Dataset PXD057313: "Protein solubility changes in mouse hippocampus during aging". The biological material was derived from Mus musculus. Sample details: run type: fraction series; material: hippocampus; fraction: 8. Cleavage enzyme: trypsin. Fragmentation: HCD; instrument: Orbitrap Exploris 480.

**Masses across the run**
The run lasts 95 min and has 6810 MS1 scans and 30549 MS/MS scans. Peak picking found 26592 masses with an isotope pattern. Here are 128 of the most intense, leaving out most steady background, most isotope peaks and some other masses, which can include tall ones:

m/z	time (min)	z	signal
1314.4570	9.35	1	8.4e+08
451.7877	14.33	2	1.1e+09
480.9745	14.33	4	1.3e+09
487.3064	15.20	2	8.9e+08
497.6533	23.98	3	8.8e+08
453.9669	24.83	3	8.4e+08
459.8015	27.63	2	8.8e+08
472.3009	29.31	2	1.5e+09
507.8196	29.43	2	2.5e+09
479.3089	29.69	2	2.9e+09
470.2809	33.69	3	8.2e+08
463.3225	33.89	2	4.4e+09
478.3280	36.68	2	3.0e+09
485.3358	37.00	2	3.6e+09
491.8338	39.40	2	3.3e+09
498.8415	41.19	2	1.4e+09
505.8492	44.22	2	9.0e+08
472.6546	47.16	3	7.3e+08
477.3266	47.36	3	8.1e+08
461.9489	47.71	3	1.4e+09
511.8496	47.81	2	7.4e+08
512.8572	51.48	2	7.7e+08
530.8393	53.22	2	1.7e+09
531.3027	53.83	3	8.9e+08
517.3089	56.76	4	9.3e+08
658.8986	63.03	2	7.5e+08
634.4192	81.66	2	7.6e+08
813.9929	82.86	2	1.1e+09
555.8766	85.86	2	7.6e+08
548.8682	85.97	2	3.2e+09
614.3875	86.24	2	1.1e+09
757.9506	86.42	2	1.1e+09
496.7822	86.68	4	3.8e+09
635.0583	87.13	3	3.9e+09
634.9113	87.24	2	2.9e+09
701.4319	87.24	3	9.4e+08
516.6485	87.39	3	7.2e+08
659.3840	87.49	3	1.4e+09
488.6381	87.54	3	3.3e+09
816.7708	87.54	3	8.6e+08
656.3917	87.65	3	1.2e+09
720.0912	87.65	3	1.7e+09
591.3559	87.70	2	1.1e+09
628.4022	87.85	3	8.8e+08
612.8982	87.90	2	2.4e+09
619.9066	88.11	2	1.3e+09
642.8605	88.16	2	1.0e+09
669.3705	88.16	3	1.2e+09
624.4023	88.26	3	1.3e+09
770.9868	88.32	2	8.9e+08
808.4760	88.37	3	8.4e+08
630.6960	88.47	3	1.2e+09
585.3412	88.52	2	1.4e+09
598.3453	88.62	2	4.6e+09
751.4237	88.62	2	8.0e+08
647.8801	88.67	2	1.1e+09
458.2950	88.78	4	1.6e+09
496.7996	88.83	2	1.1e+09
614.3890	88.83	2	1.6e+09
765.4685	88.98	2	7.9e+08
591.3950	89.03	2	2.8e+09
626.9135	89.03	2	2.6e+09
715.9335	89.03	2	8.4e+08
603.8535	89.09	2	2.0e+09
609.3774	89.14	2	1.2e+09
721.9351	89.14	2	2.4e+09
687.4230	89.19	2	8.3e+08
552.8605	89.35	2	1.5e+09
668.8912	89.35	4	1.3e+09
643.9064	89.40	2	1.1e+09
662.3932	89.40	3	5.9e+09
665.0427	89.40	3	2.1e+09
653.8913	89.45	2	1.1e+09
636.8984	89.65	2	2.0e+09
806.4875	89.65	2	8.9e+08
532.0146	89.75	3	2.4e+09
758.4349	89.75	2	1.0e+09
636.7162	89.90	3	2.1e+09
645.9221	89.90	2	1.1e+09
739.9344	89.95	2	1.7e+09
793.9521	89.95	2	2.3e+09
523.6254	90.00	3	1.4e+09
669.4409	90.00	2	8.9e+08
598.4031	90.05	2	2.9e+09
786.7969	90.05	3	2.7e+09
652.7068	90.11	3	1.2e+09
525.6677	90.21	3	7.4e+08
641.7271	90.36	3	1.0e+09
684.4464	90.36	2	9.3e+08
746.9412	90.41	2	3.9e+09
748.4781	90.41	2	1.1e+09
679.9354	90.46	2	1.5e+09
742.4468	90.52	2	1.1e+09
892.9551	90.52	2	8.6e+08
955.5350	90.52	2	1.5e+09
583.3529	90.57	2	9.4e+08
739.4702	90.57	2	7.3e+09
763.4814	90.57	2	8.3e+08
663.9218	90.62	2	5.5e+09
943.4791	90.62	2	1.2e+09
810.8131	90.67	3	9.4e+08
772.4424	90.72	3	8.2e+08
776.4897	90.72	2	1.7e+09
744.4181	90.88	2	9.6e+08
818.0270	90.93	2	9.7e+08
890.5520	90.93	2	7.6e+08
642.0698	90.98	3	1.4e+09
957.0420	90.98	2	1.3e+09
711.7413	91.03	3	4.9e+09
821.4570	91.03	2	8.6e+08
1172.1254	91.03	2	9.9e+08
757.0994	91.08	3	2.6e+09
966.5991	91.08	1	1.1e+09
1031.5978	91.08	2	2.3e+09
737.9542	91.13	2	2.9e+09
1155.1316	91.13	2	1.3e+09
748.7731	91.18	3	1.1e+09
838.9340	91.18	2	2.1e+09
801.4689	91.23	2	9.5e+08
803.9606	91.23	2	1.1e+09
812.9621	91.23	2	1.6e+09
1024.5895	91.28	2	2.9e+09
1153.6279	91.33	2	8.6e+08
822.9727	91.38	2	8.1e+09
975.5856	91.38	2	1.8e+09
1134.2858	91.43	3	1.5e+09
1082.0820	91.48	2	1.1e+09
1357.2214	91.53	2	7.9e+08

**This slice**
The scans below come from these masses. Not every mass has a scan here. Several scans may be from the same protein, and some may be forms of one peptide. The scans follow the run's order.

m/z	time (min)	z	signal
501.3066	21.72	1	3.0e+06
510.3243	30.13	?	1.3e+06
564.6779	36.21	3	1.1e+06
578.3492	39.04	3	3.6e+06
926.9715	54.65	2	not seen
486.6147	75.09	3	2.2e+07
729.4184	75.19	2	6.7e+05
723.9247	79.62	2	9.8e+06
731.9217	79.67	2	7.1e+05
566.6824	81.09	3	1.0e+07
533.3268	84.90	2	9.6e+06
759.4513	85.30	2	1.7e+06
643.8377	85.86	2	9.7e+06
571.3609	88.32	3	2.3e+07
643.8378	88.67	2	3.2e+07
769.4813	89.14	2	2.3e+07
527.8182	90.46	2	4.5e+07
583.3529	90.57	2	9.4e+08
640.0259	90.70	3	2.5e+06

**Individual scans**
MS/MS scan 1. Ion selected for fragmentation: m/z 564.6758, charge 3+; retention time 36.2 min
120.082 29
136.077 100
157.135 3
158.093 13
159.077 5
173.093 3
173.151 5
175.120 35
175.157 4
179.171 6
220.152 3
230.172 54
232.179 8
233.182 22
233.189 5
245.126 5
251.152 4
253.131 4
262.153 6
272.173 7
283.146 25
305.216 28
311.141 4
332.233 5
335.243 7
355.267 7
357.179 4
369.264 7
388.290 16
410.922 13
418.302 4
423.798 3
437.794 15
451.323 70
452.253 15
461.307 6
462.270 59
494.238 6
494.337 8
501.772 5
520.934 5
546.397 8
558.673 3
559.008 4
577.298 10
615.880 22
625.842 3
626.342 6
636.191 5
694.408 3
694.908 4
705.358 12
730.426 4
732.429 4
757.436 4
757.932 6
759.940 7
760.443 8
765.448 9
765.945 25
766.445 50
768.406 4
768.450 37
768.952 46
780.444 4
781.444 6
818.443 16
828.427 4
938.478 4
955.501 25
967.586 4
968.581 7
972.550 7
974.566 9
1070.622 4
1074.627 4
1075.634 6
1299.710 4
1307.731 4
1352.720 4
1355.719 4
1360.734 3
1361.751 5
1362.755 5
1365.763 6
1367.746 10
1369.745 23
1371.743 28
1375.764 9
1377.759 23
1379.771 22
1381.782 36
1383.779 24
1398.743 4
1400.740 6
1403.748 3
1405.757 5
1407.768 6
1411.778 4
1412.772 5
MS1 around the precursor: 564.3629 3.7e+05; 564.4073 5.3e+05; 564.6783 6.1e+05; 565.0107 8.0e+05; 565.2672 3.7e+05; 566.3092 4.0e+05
Identified fragments: 175.120 is y(1) +R; 262.153 is y(2) +S; 462.270 is y(4) +LS; 577.298 is y(5) +D; 705.358 is y(6) +Q; 818.443 is y(7) +L; 955.501 is y(8) +H; 369.264 is b(1) 2+ +(tmtpro)-K(tmtpro); 437.794 is b(2) 2+ +H; 494.337 is b(3) 2+ +L; 615.880 is b(5) 2+ +QD; 158.093 is y(1)-NH3; 245.126 is y(2)-NH3; 938.478 is y(8)-NH3; 558.673 is precursor-H2O 3+; 305.216 is cleaved tag; 559.008 is precursor-H2O 3+ 13C
First choice: (tmtpro)-K(tmtpro)HLQDLSSR
Confidence in the match: 99%

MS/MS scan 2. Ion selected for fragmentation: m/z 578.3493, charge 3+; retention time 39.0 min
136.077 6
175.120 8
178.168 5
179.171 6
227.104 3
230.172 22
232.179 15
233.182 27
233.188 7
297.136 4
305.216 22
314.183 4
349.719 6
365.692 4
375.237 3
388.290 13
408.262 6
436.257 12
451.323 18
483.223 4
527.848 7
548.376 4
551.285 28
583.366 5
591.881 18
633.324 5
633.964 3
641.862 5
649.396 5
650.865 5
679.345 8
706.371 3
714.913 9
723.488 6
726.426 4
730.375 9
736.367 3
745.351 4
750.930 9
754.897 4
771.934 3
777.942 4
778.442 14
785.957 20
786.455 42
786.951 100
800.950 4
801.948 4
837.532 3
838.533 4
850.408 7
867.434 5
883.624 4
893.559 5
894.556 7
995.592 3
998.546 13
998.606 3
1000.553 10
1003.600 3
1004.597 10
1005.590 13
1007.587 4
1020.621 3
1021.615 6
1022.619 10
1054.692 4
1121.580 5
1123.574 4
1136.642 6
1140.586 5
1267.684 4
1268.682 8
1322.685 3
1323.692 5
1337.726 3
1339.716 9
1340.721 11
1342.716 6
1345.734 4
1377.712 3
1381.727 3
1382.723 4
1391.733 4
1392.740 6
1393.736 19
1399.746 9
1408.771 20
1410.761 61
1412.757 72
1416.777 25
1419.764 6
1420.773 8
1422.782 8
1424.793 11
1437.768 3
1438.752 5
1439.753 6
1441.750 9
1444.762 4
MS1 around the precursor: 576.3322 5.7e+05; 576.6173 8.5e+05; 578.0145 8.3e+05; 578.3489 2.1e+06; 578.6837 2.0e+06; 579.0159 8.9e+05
Identified fragments: 451.323 is y(1) +K(tmtpro); 883.624 is y(2) +K(tmtpro); 1054.692 is y(4) +GN; 527.848 is y(4) 2+; 591.881 is y(5) 2+ +Q; 649.396 is y(6) 2+ +D; 436.257 is b(1) +(tmtpro)-M; 551.285 is b(2) +D; 679.345 is b(3) +Q; 736.367 is b(4) +G; 850.408 is b(5) +N; 641.862 is b(6) 2+ +K(tmtpro); 583.366 is y(5)-NH3 2+; 408.262 is a(1); 305.216 is cleaved tag
First choice: (tmtpro)-MDQGNK(tmtpro)K(tmtpro)
Confidence in the match: 90%

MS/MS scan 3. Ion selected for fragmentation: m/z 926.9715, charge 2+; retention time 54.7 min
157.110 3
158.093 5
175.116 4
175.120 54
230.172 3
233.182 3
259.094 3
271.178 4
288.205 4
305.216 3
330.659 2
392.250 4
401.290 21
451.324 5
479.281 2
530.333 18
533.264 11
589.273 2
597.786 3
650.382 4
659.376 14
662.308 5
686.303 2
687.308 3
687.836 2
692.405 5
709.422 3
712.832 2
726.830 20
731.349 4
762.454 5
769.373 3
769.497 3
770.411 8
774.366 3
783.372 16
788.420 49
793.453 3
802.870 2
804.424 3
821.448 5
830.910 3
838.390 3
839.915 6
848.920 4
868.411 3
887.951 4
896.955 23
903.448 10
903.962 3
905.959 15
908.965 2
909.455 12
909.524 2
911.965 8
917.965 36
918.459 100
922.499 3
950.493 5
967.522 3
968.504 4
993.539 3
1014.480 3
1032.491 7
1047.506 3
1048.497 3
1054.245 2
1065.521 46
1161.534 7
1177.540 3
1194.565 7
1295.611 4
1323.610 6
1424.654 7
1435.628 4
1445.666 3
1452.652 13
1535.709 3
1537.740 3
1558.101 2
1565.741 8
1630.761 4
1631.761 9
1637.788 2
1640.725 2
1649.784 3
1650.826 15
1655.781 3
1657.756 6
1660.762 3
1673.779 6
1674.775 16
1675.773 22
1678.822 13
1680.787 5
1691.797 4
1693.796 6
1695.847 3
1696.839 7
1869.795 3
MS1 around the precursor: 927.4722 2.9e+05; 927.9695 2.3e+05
Identified fragments: 175.120 is y(1) +R; 288.205 is y(2) +L; 401.290 is y(3) +L; 530.333 is y(4) +E; 659.376 is y(5) +E; 788.420 is y(6) +E; 903.448 is y(7) +D; 1032.491 is y(8) +E; 1161.534 is y(9) +E; 687.836 is y(11) 2+ +GR; 731.349 is y(12) 2+ +S; 392.250 is b(1) +(tmtpro)-S; 479.281 is b(2) +S; 692.405 is b(4) +GR; 821.448 is b(5) +E; 950.493 is b(6) +E; 1065.521 is b(7) +D; 533.264 is b(7) 2+; 1194.565 is b(8) +E; 597.786 is b(8) 2+; 1323.610 is b(9) +E; 662.308 is b(9) 2+; 1452.652 is b(10) +E; 726.830 is b(10) 2+; 1565.741 is b(11) +L; 783.372 is b(11) 2+; 1678.822 is b(12) +L; 839.915 is b(12) 2+; 157.110 is y(1)-H2O; 158.093 is y(1)-NH3; 271.178 is y(2)-NH3; 770.411 is y(6)-H2O; 1014.480 is y(8)-H2O; 804.424 is b(5)-NH3; 1047.506 is b(7)-H2O; 1048.497 is b(7)-NH3; 1177.540 is b(8)-NH3; 589.273 is b(8)-NH3 2+; 1435.628 is b(10)-NH3; 774.366 is b(11)-H2O 2+; 830.910 is b(12)-H2O 2+; 793.453 is a(5); 922.499 is a(6); 1295.611 is a(9); 1424.654 is a(10); 1537.740 is a(11); 1650.826 is a(12); 917.965 is precursor-H2O 2+; 918.459 is precursor-NH3 2+; 259.094 is internal EE; 305.216 is cleaved tag
First choice: (tmtpro)-SSGREEDEEELLR
Confidence in the match: 99%

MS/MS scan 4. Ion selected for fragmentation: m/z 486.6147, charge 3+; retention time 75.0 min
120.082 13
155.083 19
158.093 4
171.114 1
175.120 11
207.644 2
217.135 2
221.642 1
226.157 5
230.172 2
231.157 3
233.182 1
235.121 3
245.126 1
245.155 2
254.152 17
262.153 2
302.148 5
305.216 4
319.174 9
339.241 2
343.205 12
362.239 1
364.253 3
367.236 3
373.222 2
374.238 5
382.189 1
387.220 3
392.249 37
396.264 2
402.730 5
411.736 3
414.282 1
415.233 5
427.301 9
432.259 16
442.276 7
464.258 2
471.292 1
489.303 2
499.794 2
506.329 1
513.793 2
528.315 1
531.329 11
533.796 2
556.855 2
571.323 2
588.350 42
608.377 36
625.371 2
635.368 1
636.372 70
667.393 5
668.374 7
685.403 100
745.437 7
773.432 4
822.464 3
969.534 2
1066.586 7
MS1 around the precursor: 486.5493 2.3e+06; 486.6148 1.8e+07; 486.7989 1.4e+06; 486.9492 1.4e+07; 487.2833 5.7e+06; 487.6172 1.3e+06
Identified fragments: 175.120 is y(1) +R; 262.153 is y(2) +S; 319.174 is y(3) +G; 432.259 is y(4) +L; 531.329 is y(5) +V; 588.350 is y(6) +G; 685.403 is y(7) +P; 343.205 is y(7) 2+; 822.464 is y(8) +H; 411.736 is y(8) 2+; 969.534 is y(9) +F; 1066.586 is y(10) +P; 533.796 is y(10) 2+; 392.249 is b(1) +(tmtpro)-S; 489.303 is b(2) +P; 636.372 is b(3) +F; 773.432 is b(4) +H; 387.220 is b(4) 2+; 464.258 is b(6) 2+ +PG; 513.793 is b(7) 2+ +V; 158.093 is y(1)-NH3; 245.126 is y(2)-NH3; 302.148 is y(3)-NH3; 415.233 is y(4)-NH3; 571.323 is y(6)-NH3; 667.393 is y(7)-H2O; 668.374 is y(7)-NH3; 402.730 is y(8)-H2O 2+; 471.292 is b(2)-H2O; 364.253 is a(1); 608.377 is a(3); 745.437 is a(4); 155.083 is internal PG; 171.114 is internal LG; 235.121 is internal HP; 254.152 is internal PGV; 367.236 is internal PGVL; 382.189 is internal PFH; 120.082 is immonium F; 305.216 is cleaved tag
First choice: (tmtpro)-SPFHPGVLGSR
Confidence in the match: 99%

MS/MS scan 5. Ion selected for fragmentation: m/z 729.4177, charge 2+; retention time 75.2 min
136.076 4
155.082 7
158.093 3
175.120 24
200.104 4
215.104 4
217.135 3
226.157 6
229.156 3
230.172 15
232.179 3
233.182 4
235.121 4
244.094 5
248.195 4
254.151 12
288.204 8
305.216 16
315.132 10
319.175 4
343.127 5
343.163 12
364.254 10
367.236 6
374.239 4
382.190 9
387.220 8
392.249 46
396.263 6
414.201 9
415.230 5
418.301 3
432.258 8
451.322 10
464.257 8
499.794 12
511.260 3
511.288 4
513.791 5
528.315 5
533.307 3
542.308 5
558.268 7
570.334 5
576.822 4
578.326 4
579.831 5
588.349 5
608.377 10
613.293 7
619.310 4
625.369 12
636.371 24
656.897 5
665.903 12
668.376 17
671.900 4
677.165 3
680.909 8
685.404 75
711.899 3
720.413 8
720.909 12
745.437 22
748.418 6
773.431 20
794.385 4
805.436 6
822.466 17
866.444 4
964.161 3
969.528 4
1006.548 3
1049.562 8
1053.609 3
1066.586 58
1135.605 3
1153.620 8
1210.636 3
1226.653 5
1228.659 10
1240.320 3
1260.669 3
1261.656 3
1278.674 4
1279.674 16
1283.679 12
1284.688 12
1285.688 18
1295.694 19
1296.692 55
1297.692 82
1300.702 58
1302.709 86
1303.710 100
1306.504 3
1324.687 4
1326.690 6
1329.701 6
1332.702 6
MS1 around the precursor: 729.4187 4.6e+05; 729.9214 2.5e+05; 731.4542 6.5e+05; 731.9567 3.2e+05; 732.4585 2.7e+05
The same neutral mass as scan 4, in a different charge state and at about the same time. The peaks in common include that scan's y(1), y(3), y(4), y(6), y(7), y(8), y(9) and y(10).
Identified fragments: 175.120 is y(1) +R; 319.175 is y(3) +GS; 432.258 is y(4) +L; 588.349 is y(6) +GV; 685.404 is y(7) +P; 822.466 is y(8) +H; 969.528 is y(9) +F; 1066.586 is y(10) +P; 392.249 is b(1) +(tmtpro)-S; 636.371 is b(3) +PF; 773.431 is b(4) +H; 464.257 is b(6) 2+ +PG; 513.791 is b(7) 2+ +V; 570.334 is b(8) 2+ +L; 158.093 is y(1)-NH3; 415.230 is y(4)-NH3; 668.376 is y(7)-NH3; 805.436 is y(8)-NH3; 1049.562 is y(10)-NH3; 364.254 is a(1); 608.377 is a(3); 745.437 is a(4); 720.413 is precursor-H2O 2+; 720.909 is precursor-NH3 2+; 254.151 is internal PGV; 367.236 is internal PGVL; 382.190 is internal PFH; 511.288 is internal PGVLGS; 305.216 is cleaved tag
First choice: (tmtpro)-SPFHPGVLGSR
Confidence in the match: 99%

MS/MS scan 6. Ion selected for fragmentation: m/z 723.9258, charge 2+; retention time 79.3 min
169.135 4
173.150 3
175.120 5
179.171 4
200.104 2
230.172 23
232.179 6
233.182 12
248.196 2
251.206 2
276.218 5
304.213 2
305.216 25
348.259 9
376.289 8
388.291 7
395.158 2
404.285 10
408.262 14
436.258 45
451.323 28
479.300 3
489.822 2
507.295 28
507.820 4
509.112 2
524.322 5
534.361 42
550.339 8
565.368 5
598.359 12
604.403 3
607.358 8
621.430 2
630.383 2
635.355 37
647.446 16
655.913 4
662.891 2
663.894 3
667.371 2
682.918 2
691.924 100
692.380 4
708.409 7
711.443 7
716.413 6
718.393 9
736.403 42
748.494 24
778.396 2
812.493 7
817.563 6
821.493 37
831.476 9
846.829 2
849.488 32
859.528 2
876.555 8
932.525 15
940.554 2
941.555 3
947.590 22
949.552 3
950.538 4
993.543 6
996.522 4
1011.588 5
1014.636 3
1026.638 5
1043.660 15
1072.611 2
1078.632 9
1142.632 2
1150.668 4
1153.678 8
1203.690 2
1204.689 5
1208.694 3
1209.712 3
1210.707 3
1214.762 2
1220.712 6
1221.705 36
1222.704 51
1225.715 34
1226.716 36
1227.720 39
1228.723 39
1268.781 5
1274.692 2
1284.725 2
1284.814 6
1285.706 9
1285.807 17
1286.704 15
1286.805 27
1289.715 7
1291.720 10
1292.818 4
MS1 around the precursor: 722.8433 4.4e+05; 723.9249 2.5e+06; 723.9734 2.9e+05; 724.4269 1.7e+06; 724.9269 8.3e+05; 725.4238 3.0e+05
Identified fragments: 451.323 is y(1) +K(tmtpro); 598.359 is y(2) +M(ox); 711.443 is y(3) +I; 812.493 is y(4) +T; 940.554 is y(5) +Q; 1011.588 is y(6) +A; 436.258 is b(1) +(tmtpro)-M; 507.295 is b(2) +A; 635.355 is b(3) +Q; 736.403 is b(4) +T; 849.488 is b(5) +I; 996.522 is b(6) +M(ox); 534.361 is y(2)-CH4SO; 647.446 is y(3)-CH4SO; 748.494 is y(4)-CH4SO; 876.555 is y(5)-CH4SO; 947.590 is y(6)-CH4SO; 718.393 is b(4)-H2O; 831.476 is b(5)-H2O; 932.525 is b(6)-CH4SO; 408.262 is a(1); 479.300 is a(2); 607.358 is a(3); 708.409 is a(4); 821.493 is a(5); 691.924 is precursor-CH4SO 2+; 305.216 is cleaved tag; 941.555 is y(5) 13C
First choice: (tmtpro)-MAQTIM(ox)K(tmtpro)
Confidence in the match: 99%

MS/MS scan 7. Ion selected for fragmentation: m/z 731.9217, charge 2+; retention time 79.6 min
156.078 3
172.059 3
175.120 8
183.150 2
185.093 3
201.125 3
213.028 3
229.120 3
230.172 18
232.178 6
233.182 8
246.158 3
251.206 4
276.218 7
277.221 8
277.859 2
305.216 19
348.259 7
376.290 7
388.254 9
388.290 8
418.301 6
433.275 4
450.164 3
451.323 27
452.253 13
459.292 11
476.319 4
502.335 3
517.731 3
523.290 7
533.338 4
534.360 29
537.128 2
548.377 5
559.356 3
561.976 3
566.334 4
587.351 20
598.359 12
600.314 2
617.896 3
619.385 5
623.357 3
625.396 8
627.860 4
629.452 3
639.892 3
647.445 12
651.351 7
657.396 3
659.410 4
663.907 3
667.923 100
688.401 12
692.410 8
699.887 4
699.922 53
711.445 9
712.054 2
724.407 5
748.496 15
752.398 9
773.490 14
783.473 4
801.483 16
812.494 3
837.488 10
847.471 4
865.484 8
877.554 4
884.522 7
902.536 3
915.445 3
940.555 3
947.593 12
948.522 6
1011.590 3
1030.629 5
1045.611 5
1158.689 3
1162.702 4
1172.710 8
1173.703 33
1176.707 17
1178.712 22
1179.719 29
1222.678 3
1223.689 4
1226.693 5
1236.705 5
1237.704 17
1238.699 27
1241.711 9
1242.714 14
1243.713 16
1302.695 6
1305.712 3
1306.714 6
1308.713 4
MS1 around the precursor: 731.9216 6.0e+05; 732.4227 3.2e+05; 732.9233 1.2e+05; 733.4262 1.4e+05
Relative to scan 6, the neutral mass is about 15.99 Da heavier. Recurring here: scan 6's y(1), y(2), y(3), y(4), y(5) and y(6). Moved by the same mass: scan 6's b(1) to 452.253, b(2) to 523.290, b(3) to 651.351, b(4) to 752.398, b(5) to 865.484.
Identified fragments: 451.323 is y(1) +K(tmtpro); 598.359 is y(2) +M(ox); 711.445 is y(3) +I; 812.494 is y(4) +T; 940.555 is y(5) +Q; 1011.590 is y(6) +A; 452.253 is b(1) +(tmtpro)-M(ox); 523.290 is b(2) +A; 651.351 is b(3) +Q; 752.398 is b(4) +T; 865.484 is b(5) +I; 534.360 is y(2)-CH4SO; 647.445 is y(3)-CH4SO; 748.496 is y(4)-CH4SO; 947.593 is y(6)-CH4SO; 459.292 is b(2)-CH4SO; 587.351 is b(3)-CH4SO; 688.401 is b(4)-CH4SO; 801.483 is b(5)-CH4SO; 847.471 is b(5)-H2O; 948.522 is b(6)-CH4SO; 623.357 is a(3); 724.407 is a(4); 837.488 is a(5); 699.922 is precursor-CH4SO 2+; 305.216 is cleaved tag
First choice: (tmtpro)-M(ox)AQTIM(ox)K(tmtpro)
Confidence in the match: 90%

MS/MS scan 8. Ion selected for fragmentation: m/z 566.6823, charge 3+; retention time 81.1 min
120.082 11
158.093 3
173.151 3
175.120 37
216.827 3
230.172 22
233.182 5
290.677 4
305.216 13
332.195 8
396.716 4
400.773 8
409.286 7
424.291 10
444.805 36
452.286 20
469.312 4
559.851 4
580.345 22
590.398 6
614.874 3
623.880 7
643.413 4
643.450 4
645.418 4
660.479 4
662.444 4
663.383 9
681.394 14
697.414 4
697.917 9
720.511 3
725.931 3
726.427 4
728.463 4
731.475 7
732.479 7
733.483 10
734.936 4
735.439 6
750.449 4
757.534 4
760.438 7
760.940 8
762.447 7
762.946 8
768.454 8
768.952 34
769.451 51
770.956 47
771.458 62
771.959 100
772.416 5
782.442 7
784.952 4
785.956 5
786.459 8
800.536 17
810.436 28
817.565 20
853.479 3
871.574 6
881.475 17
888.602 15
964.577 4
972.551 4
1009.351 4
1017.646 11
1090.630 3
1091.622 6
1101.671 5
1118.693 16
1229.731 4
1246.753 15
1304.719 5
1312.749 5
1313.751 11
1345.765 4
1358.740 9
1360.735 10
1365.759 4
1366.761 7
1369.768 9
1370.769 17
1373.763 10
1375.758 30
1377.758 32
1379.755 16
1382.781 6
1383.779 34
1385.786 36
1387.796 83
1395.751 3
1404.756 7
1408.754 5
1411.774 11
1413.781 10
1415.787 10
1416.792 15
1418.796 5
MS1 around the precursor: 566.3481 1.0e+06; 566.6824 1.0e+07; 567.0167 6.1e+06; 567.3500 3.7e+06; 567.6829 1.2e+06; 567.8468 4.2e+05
Identified fragments: 175.120 is y(1) +R; 720.511 is y(3) +LK(tmtpro); 817.565 is y(4) +P; 409.286 is y(4) 2+; 888.602 is y(5) +A; 444.805 is y(5) 2+; 1017.646 is y(6) +E; 1118.693 is y(7) +T; 559.851 is y(7) 2+; 1246.753 is y(8) +Q; 623.880 is y(8) 2+; 452.286 is b(1) +(tmtpro)-F; 580.345 is b(2) +Q; 681.394 is b(3) +T; 810.436 is b(4) +E; 881.475 is b(5) +A; 1091.622 is b(7) +PL; 158.093 is y(1)-NH3; 590.398 is y(2)-NH3; 800.536 is y(4)-NH3; 400.773 is y(4)-NH3 2+; 871.574 is y(5)-NH3; 1101.671 is y(7)-NH3; 1229.731 is y(8)-NH3; 614.874 is y(8)-H2O 2+; 663.383 is b(3)-H2O; 424.291 is a(1); 782.442 is a(4); 853.479 is a(5); 643.450 is internal PLK(tmtpro); 120.082 is immonium F; 305.216 is cleaved tag
First choice: (tmtpro)-FQTEAPLK(tmtpro)R
Confidence in the match: 99%

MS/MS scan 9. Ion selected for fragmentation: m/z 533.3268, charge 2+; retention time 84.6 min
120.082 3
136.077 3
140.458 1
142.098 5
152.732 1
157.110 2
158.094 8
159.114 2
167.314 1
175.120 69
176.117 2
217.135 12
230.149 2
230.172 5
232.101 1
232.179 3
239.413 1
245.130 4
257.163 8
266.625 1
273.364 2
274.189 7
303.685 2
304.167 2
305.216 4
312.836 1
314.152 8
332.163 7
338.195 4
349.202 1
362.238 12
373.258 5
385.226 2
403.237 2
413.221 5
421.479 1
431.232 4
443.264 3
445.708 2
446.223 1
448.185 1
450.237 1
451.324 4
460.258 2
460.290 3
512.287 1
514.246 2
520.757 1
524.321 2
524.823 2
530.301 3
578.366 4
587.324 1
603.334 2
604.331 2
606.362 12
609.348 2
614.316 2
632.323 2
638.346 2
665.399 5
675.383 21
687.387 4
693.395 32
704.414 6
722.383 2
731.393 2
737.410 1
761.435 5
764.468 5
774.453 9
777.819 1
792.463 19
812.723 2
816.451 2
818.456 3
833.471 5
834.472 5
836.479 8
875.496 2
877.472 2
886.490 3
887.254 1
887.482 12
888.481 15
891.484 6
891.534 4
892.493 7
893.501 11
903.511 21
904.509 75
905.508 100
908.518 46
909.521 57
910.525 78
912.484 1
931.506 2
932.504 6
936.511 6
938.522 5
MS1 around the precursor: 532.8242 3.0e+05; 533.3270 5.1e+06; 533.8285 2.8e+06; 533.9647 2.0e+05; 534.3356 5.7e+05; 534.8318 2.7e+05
Identified fragments: 175.120 is y(1) +R; 274.189 is y(2) +V; 373.258 is y(3) +V; 460.290 is y(4) +S; 704.414 is y(6) +PF; 362.238 is b(1) +(tmtpro)-G; 606.362 is b(3) +PF; 693.395 is b(4) +S; 792.463 is b(5) +V; 891.534 is b(6) +V; 157.110 is y(1)-H2O; 158.094 is y(1)-NH3; 257.163 is y(2)-NH3; 443.264 is y(4)-NH3; 687.387 is y(6)-NH3; 675.383 is b(4)-H2O; 774.453 is b(5)-H2O; 578.366 is a(3); 665.399 is a(4); 764.468 is a(5); 524.321 is precursor-H2O 2+; 314.152 is internal PFS-H2O; 332.163 is internal PFS; 431.232 is internal PFSV; 530.301 is internal PFSVV; 120.082 is immonium F; 305.216 is cleaved tag
First choice: (tmtpro)-GPFSVVR
Confidence in the match: 98%

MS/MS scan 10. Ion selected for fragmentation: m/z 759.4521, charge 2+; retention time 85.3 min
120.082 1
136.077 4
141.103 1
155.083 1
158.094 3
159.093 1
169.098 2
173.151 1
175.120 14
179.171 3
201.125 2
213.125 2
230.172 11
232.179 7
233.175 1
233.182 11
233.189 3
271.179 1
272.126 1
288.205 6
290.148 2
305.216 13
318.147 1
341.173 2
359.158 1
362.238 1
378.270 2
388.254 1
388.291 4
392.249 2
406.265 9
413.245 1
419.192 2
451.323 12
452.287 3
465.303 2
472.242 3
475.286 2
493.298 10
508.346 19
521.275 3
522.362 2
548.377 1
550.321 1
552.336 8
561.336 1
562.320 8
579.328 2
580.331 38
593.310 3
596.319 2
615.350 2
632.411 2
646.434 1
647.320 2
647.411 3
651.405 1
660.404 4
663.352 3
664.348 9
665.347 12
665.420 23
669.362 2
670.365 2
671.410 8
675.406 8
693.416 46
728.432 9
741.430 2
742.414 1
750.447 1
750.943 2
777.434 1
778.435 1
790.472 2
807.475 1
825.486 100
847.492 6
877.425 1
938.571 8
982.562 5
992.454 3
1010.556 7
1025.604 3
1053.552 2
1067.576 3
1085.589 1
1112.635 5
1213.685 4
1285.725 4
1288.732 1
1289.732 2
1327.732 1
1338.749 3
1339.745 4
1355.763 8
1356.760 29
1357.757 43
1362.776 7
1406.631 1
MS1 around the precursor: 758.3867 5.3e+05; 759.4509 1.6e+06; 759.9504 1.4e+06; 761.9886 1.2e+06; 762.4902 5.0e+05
Identified fragments: 451.323 is y(1) +K(tmtpro); 508.346 is y(2) +G; 671.410 is y(3) +Y; 728.432 is y(4) +G; 825.486 is y(5) +P; 413.245 is y(5) 2+; 938.571 is y(6) +L; 1025.604 is y(7) +S; 1112.635 is y(8) +S; 406.265 is b(1) +(tmtpro)-T; 493.298 is b(2) +S; 580.331 is b(3) +S; 693.416 is b(4) +L; 790.472 is b(5) +P; 847.492 is b(6) +G; 1010.556 is b(7) +Y; 1067.576 is b(8) +G; 475.286 is b(2)-H2O; 562.320 is b(3)-H2O; 675.406 is b(4)-H2O; 378.270 is a(1); 465.303 is a(2); 552.336 is a(3); 665.420 is a(4); 982.562 is a(7); 750.447 is precursor-H2O 2+; 750.943 is precursor-NH3 2+; 155.083 is internal PG; 201.125 is internal SL; 318.147 is internal PGY; 136.077 is immonium Y; 305.216 is cleaved tag
First choice: (tmtpro)-TSSLPGYGK(tmtpro)
Confidence in the match: 99%

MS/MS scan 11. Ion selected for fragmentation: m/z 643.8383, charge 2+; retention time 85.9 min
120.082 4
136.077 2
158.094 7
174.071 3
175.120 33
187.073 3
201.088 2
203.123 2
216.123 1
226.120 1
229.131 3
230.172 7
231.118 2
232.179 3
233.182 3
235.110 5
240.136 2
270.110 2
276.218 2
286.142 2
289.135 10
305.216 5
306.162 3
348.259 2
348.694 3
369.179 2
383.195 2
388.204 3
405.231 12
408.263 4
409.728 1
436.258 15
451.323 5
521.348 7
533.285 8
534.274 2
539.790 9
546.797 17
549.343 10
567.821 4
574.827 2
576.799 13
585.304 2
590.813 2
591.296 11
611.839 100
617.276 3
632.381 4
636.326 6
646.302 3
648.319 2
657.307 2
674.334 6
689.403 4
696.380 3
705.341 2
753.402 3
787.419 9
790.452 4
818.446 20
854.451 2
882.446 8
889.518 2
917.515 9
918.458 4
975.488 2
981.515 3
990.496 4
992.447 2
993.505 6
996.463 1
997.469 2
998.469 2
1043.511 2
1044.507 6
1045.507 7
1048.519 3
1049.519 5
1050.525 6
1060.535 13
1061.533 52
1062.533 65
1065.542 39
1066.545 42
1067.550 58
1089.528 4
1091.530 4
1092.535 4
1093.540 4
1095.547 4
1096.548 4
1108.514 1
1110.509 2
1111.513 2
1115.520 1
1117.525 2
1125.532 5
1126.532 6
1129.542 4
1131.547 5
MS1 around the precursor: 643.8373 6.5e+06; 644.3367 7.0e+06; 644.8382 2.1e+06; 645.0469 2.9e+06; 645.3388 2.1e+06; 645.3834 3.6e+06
Identified fragments: 175.120 is y(1) +R; 306.162 is y(2) +M; 405.231 is y(3) +V; 534.274 is y(4) +E; 591.296 is y(5) +G; 436.258 is b(1) +(tmtpro)-M; 549.343 is b(2) +L; 696.380 is b(3) +M(ox); 753.402 is b(4) +G; 882.446 is b(5) +E; 981.515 is b(6) +V; 158.094 is y(1)-NH3; 289.135 is y(2)-NH3; 388.204 is y(3)-NH3; 674.334 is y(6)-CH4SO; 787.419 is y(7)-CH4SO; 632.381 is b(3)-CH4SO; 689.403 is b(4)-CH4SO; 818.446 is b(5)-CH4SO; 917.515 is b(6)-CH4SO; 408.263 is a(1); 521.348 is a(2); 854.451 is a(5); 611.839 is precursor-CH4SO 2+; 305.216 is cleaved tag
First choice: (tmtpro)-MLM(ox)GEVMR
Confidence in the match: 99%

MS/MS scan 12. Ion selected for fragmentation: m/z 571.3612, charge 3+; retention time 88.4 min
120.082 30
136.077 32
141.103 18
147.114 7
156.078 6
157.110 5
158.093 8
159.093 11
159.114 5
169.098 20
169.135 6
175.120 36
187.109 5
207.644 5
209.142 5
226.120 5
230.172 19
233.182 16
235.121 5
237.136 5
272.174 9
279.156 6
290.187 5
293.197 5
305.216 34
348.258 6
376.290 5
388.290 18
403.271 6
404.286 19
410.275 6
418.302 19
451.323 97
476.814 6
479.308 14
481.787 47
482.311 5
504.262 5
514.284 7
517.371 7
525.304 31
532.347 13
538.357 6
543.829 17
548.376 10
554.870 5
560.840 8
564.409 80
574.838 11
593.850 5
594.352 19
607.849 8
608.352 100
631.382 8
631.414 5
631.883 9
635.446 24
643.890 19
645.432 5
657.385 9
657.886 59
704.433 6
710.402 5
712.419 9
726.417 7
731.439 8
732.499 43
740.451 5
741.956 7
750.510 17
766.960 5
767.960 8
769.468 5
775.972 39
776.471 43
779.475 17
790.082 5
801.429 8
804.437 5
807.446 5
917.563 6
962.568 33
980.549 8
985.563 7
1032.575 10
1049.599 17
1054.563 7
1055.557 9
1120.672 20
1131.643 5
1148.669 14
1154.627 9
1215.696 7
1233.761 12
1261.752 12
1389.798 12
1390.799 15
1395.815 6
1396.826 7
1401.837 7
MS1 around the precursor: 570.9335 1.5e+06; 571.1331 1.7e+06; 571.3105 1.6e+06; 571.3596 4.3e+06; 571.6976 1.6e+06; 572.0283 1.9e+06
Identified fragments: 451.323 is y(1) +K(tmtpro); 564.409 is y(2) +L; 750.510 is y(4) +SV; 962.568 is b(6); 481.787 is b(6) 2+; 1049.599 is b(7) +S; 525.304 is b(7) 2+; 1148.669 is b(8) +V; 574.838 is b(8) 2+; 1261.752 is b(9) +L; 631.382 is b(9) 2+; 732.499 is y(4)-H2O; 1120.672 is y(8)-H2O; 560.840 is y(8)-H2O 2+; 731.439 is b(4)-NH3; 1032.575 is b(7)-NH3; 1131.643 is b(8)-NH3; 1233.761 is a(9); 305.216 is cleaved tag; 631.883 is b(9) 2+ 13C
First choice: (tmtpro)-RLSSVDSVLK(tmtpro)
Confidence in the match: 90%

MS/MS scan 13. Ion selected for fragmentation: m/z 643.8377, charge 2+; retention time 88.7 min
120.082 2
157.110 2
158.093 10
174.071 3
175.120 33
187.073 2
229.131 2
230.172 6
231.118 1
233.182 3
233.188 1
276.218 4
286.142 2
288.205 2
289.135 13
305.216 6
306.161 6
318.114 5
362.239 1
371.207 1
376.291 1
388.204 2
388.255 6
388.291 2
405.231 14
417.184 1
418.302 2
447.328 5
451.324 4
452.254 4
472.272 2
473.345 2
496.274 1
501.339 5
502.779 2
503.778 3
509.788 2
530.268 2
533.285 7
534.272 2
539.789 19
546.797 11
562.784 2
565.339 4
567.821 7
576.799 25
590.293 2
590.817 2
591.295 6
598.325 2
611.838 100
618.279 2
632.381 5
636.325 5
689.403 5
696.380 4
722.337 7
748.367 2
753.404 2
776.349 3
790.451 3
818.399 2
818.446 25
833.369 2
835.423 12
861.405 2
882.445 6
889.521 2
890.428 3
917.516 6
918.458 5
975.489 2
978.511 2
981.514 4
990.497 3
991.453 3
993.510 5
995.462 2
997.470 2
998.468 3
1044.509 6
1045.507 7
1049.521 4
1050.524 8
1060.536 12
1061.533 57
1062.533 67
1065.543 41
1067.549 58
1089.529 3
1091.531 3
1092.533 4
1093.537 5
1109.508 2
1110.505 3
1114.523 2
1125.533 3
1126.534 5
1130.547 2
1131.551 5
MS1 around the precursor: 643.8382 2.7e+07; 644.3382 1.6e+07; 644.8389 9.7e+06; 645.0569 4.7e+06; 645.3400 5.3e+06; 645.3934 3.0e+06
The same precursor as scan 11, but 3 min later. A modification may sit on another residue here, which would move the fragments between the two sites. Shared peaks include scan 11's b(4), b(5), b(6), y(1), y(2), y(3), y(4) and y(5).
Identified fragments: 175.120 is y(1) +R; 306.161 is y(2) +M; 405.231 is y(3) +V; 534.272 is y(4) +E; 591.295 is y(5) +G; 722.337 is y(6) +M; 835.423 is y(7) +L; 452.254 is b(1) +(tmtpro)-M(ox); 565.339 is b(2) +L; 696.380 is b(3) +M; 753.404 is b(4) +G; 882.445 is b(5) +E; 981.514 is b(6) +V; 157.110 is y(1)-H2O; 158.093 is y(1)-NH3; 289.135 is y(2)-NH3; 388.204 is y(3)-NH3; 818.399 is y(7)-NH3; 501.339 is b(2)-CH4SO; 632.381 is b(3)-CH4SO; 689.403 is b(4)-CH4SO; 818.446 is b(5)-CH4SO; 917.516 is b(6)-CH4SO; 611.838 is precursor-CH4SO 2+; 305.216 is cleaved tag
First choice: (tmtpro)-M(ox)LMGEVMR
Confidence in the match: 99%

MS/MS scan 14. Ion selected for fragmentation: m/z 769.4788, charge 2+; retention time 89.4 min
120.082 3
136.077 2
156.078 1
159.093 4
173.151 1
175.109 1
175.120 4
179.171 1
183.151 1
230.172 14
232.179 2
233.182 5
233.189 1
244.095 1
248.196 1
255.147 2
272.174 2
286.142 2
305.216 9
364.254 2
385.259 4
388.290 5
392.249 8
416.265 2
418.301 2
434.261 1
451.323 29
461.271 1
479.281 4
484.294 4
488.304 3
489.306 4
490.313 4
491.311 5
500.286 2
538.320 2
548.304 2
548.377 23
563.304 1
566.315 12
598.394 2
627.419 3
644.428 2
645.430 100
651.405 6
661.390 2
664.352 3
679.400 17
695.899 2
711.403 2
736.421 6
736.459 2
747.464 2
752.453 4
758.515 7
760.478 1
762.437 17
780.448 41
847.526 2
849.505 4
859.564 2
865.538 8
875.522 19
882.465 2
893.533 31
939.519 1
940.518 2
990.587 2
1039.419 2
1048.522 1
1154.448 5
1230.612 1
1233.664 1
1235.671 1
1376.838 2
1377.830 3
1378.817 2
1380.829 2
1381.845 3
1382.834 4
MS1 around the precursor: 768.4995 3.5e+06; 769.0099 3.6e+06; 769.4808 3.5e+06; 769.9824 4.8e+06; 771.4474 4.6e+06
Identified fragments: 451.323 is y(1) +K(tmtpro); 548.377 is y(2) +P; 645.430 is y(3) +P; 758.515 is y(4) +L; 859.564 is y(5) +T; 392.249 is b(1) +(tmtpro)-S; 479.281 is b(2) +S; 566.315 is b(3) +S; 679.400 is b(4) +L; 780.448 is b(5) +T; 893.533 is b(6) +L; 990.587 is b(7) +P; 627.419 is y(3)-H2O; 461.271 is b(2)-H2O; 548.304 is b(3)-H2O; 661.390 is b(4)-H2O; 762.437 is b(5)-H2O; 875.522 is b(6)-H2O; 364.254 is a(1); 538.320 is a(3); 651.405 is a(4); 752.453 is a(5); 865.538 is a(6); 760.478 is precursor-H2O 2+; 305.216 is cleaved tag
First choice: (tmtpro)-SSSLTLPPK(tmtpro)
Confidence in the match: 99%

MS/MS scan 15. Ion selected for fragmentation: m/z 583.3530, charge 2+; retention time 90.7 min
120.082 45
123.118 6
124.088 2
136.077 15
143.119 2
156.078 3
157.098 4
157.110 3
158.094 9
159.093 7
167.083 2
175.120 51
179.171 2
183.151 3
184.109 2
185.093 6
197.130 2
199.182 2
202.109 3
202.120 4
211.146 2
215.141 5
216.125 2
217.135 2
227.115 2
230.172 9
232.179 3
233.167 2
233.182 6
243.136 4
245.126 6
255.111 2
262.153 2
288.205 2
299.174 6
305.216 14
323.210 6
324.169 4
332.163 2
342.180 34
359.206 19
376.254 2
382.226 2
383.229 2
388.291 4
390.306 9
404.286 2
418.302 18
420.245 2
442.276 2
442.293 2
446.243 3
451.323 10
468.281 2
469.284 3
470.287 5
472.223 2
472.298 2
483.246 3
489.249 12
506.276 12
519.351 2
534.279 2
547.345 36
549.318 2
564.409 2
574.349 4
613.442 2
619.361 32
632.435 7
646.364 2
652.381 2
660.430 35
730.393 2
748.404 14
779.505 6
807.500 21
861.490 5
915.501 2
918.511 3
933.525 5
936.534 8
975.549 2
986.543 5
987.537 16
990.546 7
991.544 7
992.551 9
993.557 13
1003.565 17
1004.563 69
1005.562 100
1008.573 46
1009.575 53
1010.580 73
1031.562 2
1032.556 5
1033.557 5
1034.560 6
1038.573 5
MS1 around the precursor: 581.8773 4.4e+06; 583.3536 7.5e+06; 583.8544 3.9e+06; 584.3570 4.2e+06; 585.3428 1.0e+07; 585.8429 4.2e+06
Identified fragments: 175.120 is y(1) +R; 262.153 is y(2) +S; 359.206 is y(3) +P; 506.276 is y(4) +F; 619.361 is y(5) +I; 748.404 is y(6) +E; 418.302 is b(1) +(tmtpro)-I; 547.345 is b(2) +E; 660.430 is b(3) +I; 807.500 is b(4) +F; 157.110 is y(1)-H2O; 158.094 is y(1)-NH3; 245.126 is y(2)-NH3; 342.180 is y(3)-NH3; 489.249 is y(4)-NH3; 730.393 is y(6)-H2O; 390.306 is a(1); 519.351 is a(2); 632.435 is a(3); 779.505 is a(4); 574.349 is precursor-H2O 2+; 332.163 is internal FPS; 120.082 is immonium F; 305.216 is cleaved tag
First choice: (tmtpro)-IEIFPSR
Confidence in the match: 99%

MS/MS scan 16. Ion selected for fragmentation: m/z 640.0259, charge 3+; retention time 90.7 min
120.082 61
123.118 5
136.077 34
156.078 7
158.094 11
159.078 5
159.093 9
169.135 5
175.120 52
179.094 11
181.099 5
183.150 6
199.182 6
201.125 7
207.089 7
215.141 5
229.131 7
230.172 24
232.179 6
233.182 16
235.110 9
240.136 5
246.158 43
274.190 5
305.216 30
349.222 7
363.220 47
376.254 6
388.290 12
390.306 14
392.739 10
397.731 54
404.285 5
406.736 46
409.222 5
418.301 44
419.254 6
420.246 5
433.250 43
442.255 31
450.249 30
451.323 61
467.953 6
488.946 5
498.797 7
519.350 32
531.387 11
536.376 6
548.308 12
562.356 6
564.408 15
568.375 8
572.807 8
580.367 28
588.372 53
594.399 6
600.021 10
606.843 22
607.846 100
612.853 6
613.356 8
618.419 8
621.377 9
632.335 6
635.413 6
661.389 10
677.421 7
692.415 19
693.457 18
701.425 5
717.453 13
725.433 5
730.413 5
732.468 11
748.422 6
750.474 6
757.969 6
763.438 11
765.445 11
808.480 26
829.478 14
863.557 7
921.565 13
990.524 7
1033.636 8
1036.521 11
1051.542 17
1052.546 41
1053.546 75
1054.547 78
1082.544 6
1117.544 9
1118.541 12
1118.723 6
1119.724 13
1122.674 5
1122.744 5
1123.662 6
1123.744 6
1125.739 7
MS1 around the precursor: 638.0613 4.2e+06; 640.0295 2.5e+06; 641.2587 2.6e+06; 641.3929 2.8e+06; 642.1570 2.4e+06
Identified fragments: 175.120 is y(1) +R; 409.222 is y(3) +SF; 621.377 is y(5) +LV; 692.415 is y(6) +A; 829.478 is y(7) +H; 420.246 is b(1) +(tmtpro)-D; 548.308 is b(2) +Q; 661.389 is b(3) +L; 748.422 is b(4) +S; 990.524 is b(6) +QN; 158.094 is y(1)-NH3; 730.413 is b(4)-H2O; 120.082 is immonium F; 305.216 is cleaved tag
First choice: (tmtpro)-DQLSQNVHALVSFR
Confidence in the match: 90%

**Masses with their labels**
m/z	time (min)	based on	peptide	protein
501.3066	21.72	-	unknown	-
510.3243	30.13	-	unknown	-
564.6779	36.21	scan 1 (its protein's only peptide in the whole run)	(tmtpro)-K(tmtpro)HLQDLSSR	Lrpap1 (rests on one peptide)
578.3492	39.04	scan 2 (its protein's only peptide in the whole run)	(tmtpro)-MDQGNK(tmtpro)K(tmtpro)	Ik (rests on one peptide)
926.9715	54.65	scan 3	(tmtpro)-SSGREEDEEELLR	Ablim1
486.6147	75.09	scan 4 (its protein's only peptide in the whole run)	(tmtpro)-SPFHPGVLGSR	Kiaa1671 (rests on one peptide)
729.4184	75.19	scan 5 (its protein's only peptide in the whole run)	(tmtpro)-SPFHPGVLGSR	Kiaa1671 (rests on one peptide)
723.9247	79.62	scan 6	(tmtpro)-MAQTIM(ox)K(tmtpro)	Atp6v1d
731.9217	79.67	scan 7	(tmtpro)-M(ox)AQTIM(ox)K(tmtpro)	Atp6v1d
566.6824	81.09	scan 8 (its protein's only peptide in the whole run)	(tmtpro)-FQTEAPLK(tmtpro)R	Atp2b4 (rests on one peptide)
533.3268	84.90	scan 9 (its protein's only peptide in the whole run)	(tmtpro)-GPFSVVR	Cask (rests on one peptide)
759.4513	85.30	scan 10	(tmtpro)-TSSLPGYGK(tmtpro)	Ablim1
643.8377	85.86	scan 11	(tmtpro)-MLM(ox)GEVMR	Atp6v1d
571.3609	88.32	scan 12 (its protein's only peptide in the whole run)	(tmtpro)-RLSSVDSVLK(tmtpro)	Nckap1 (rests on one peptide)
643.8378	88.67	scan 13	(tmtpro)-M(ox)LMGEVMR	Atp6v1d
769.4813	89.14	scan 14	(tmtpro)-SSSLTLPPK(tmtpro)	Tpp2
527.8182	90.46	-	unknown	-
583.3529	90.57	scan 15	(tmtpro)-IEIFPSR	Atp6v1d (or a close relative)
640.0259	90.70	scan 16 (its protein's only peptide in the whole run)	(tmtpro)-DQLSQNVHALVSFR	Sh2d5 (rests on one peptide)

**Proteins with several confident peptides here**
- Scans 3 and 10: 2 peptides of Actin-binding LIM protein 1 (Ablim1, Q8K4G5). These scans cover residues 670-682 and 736-744 of its 861 residues.
- Scans 6, 7, 11, 13 and 15: 3 peptides of V-type proton ATPase subunit D (Atp6v1d, P57746). These scans cover residues 7-20 and 56-63 of its 247 residues. 1 of the peptides could also come from a close relative.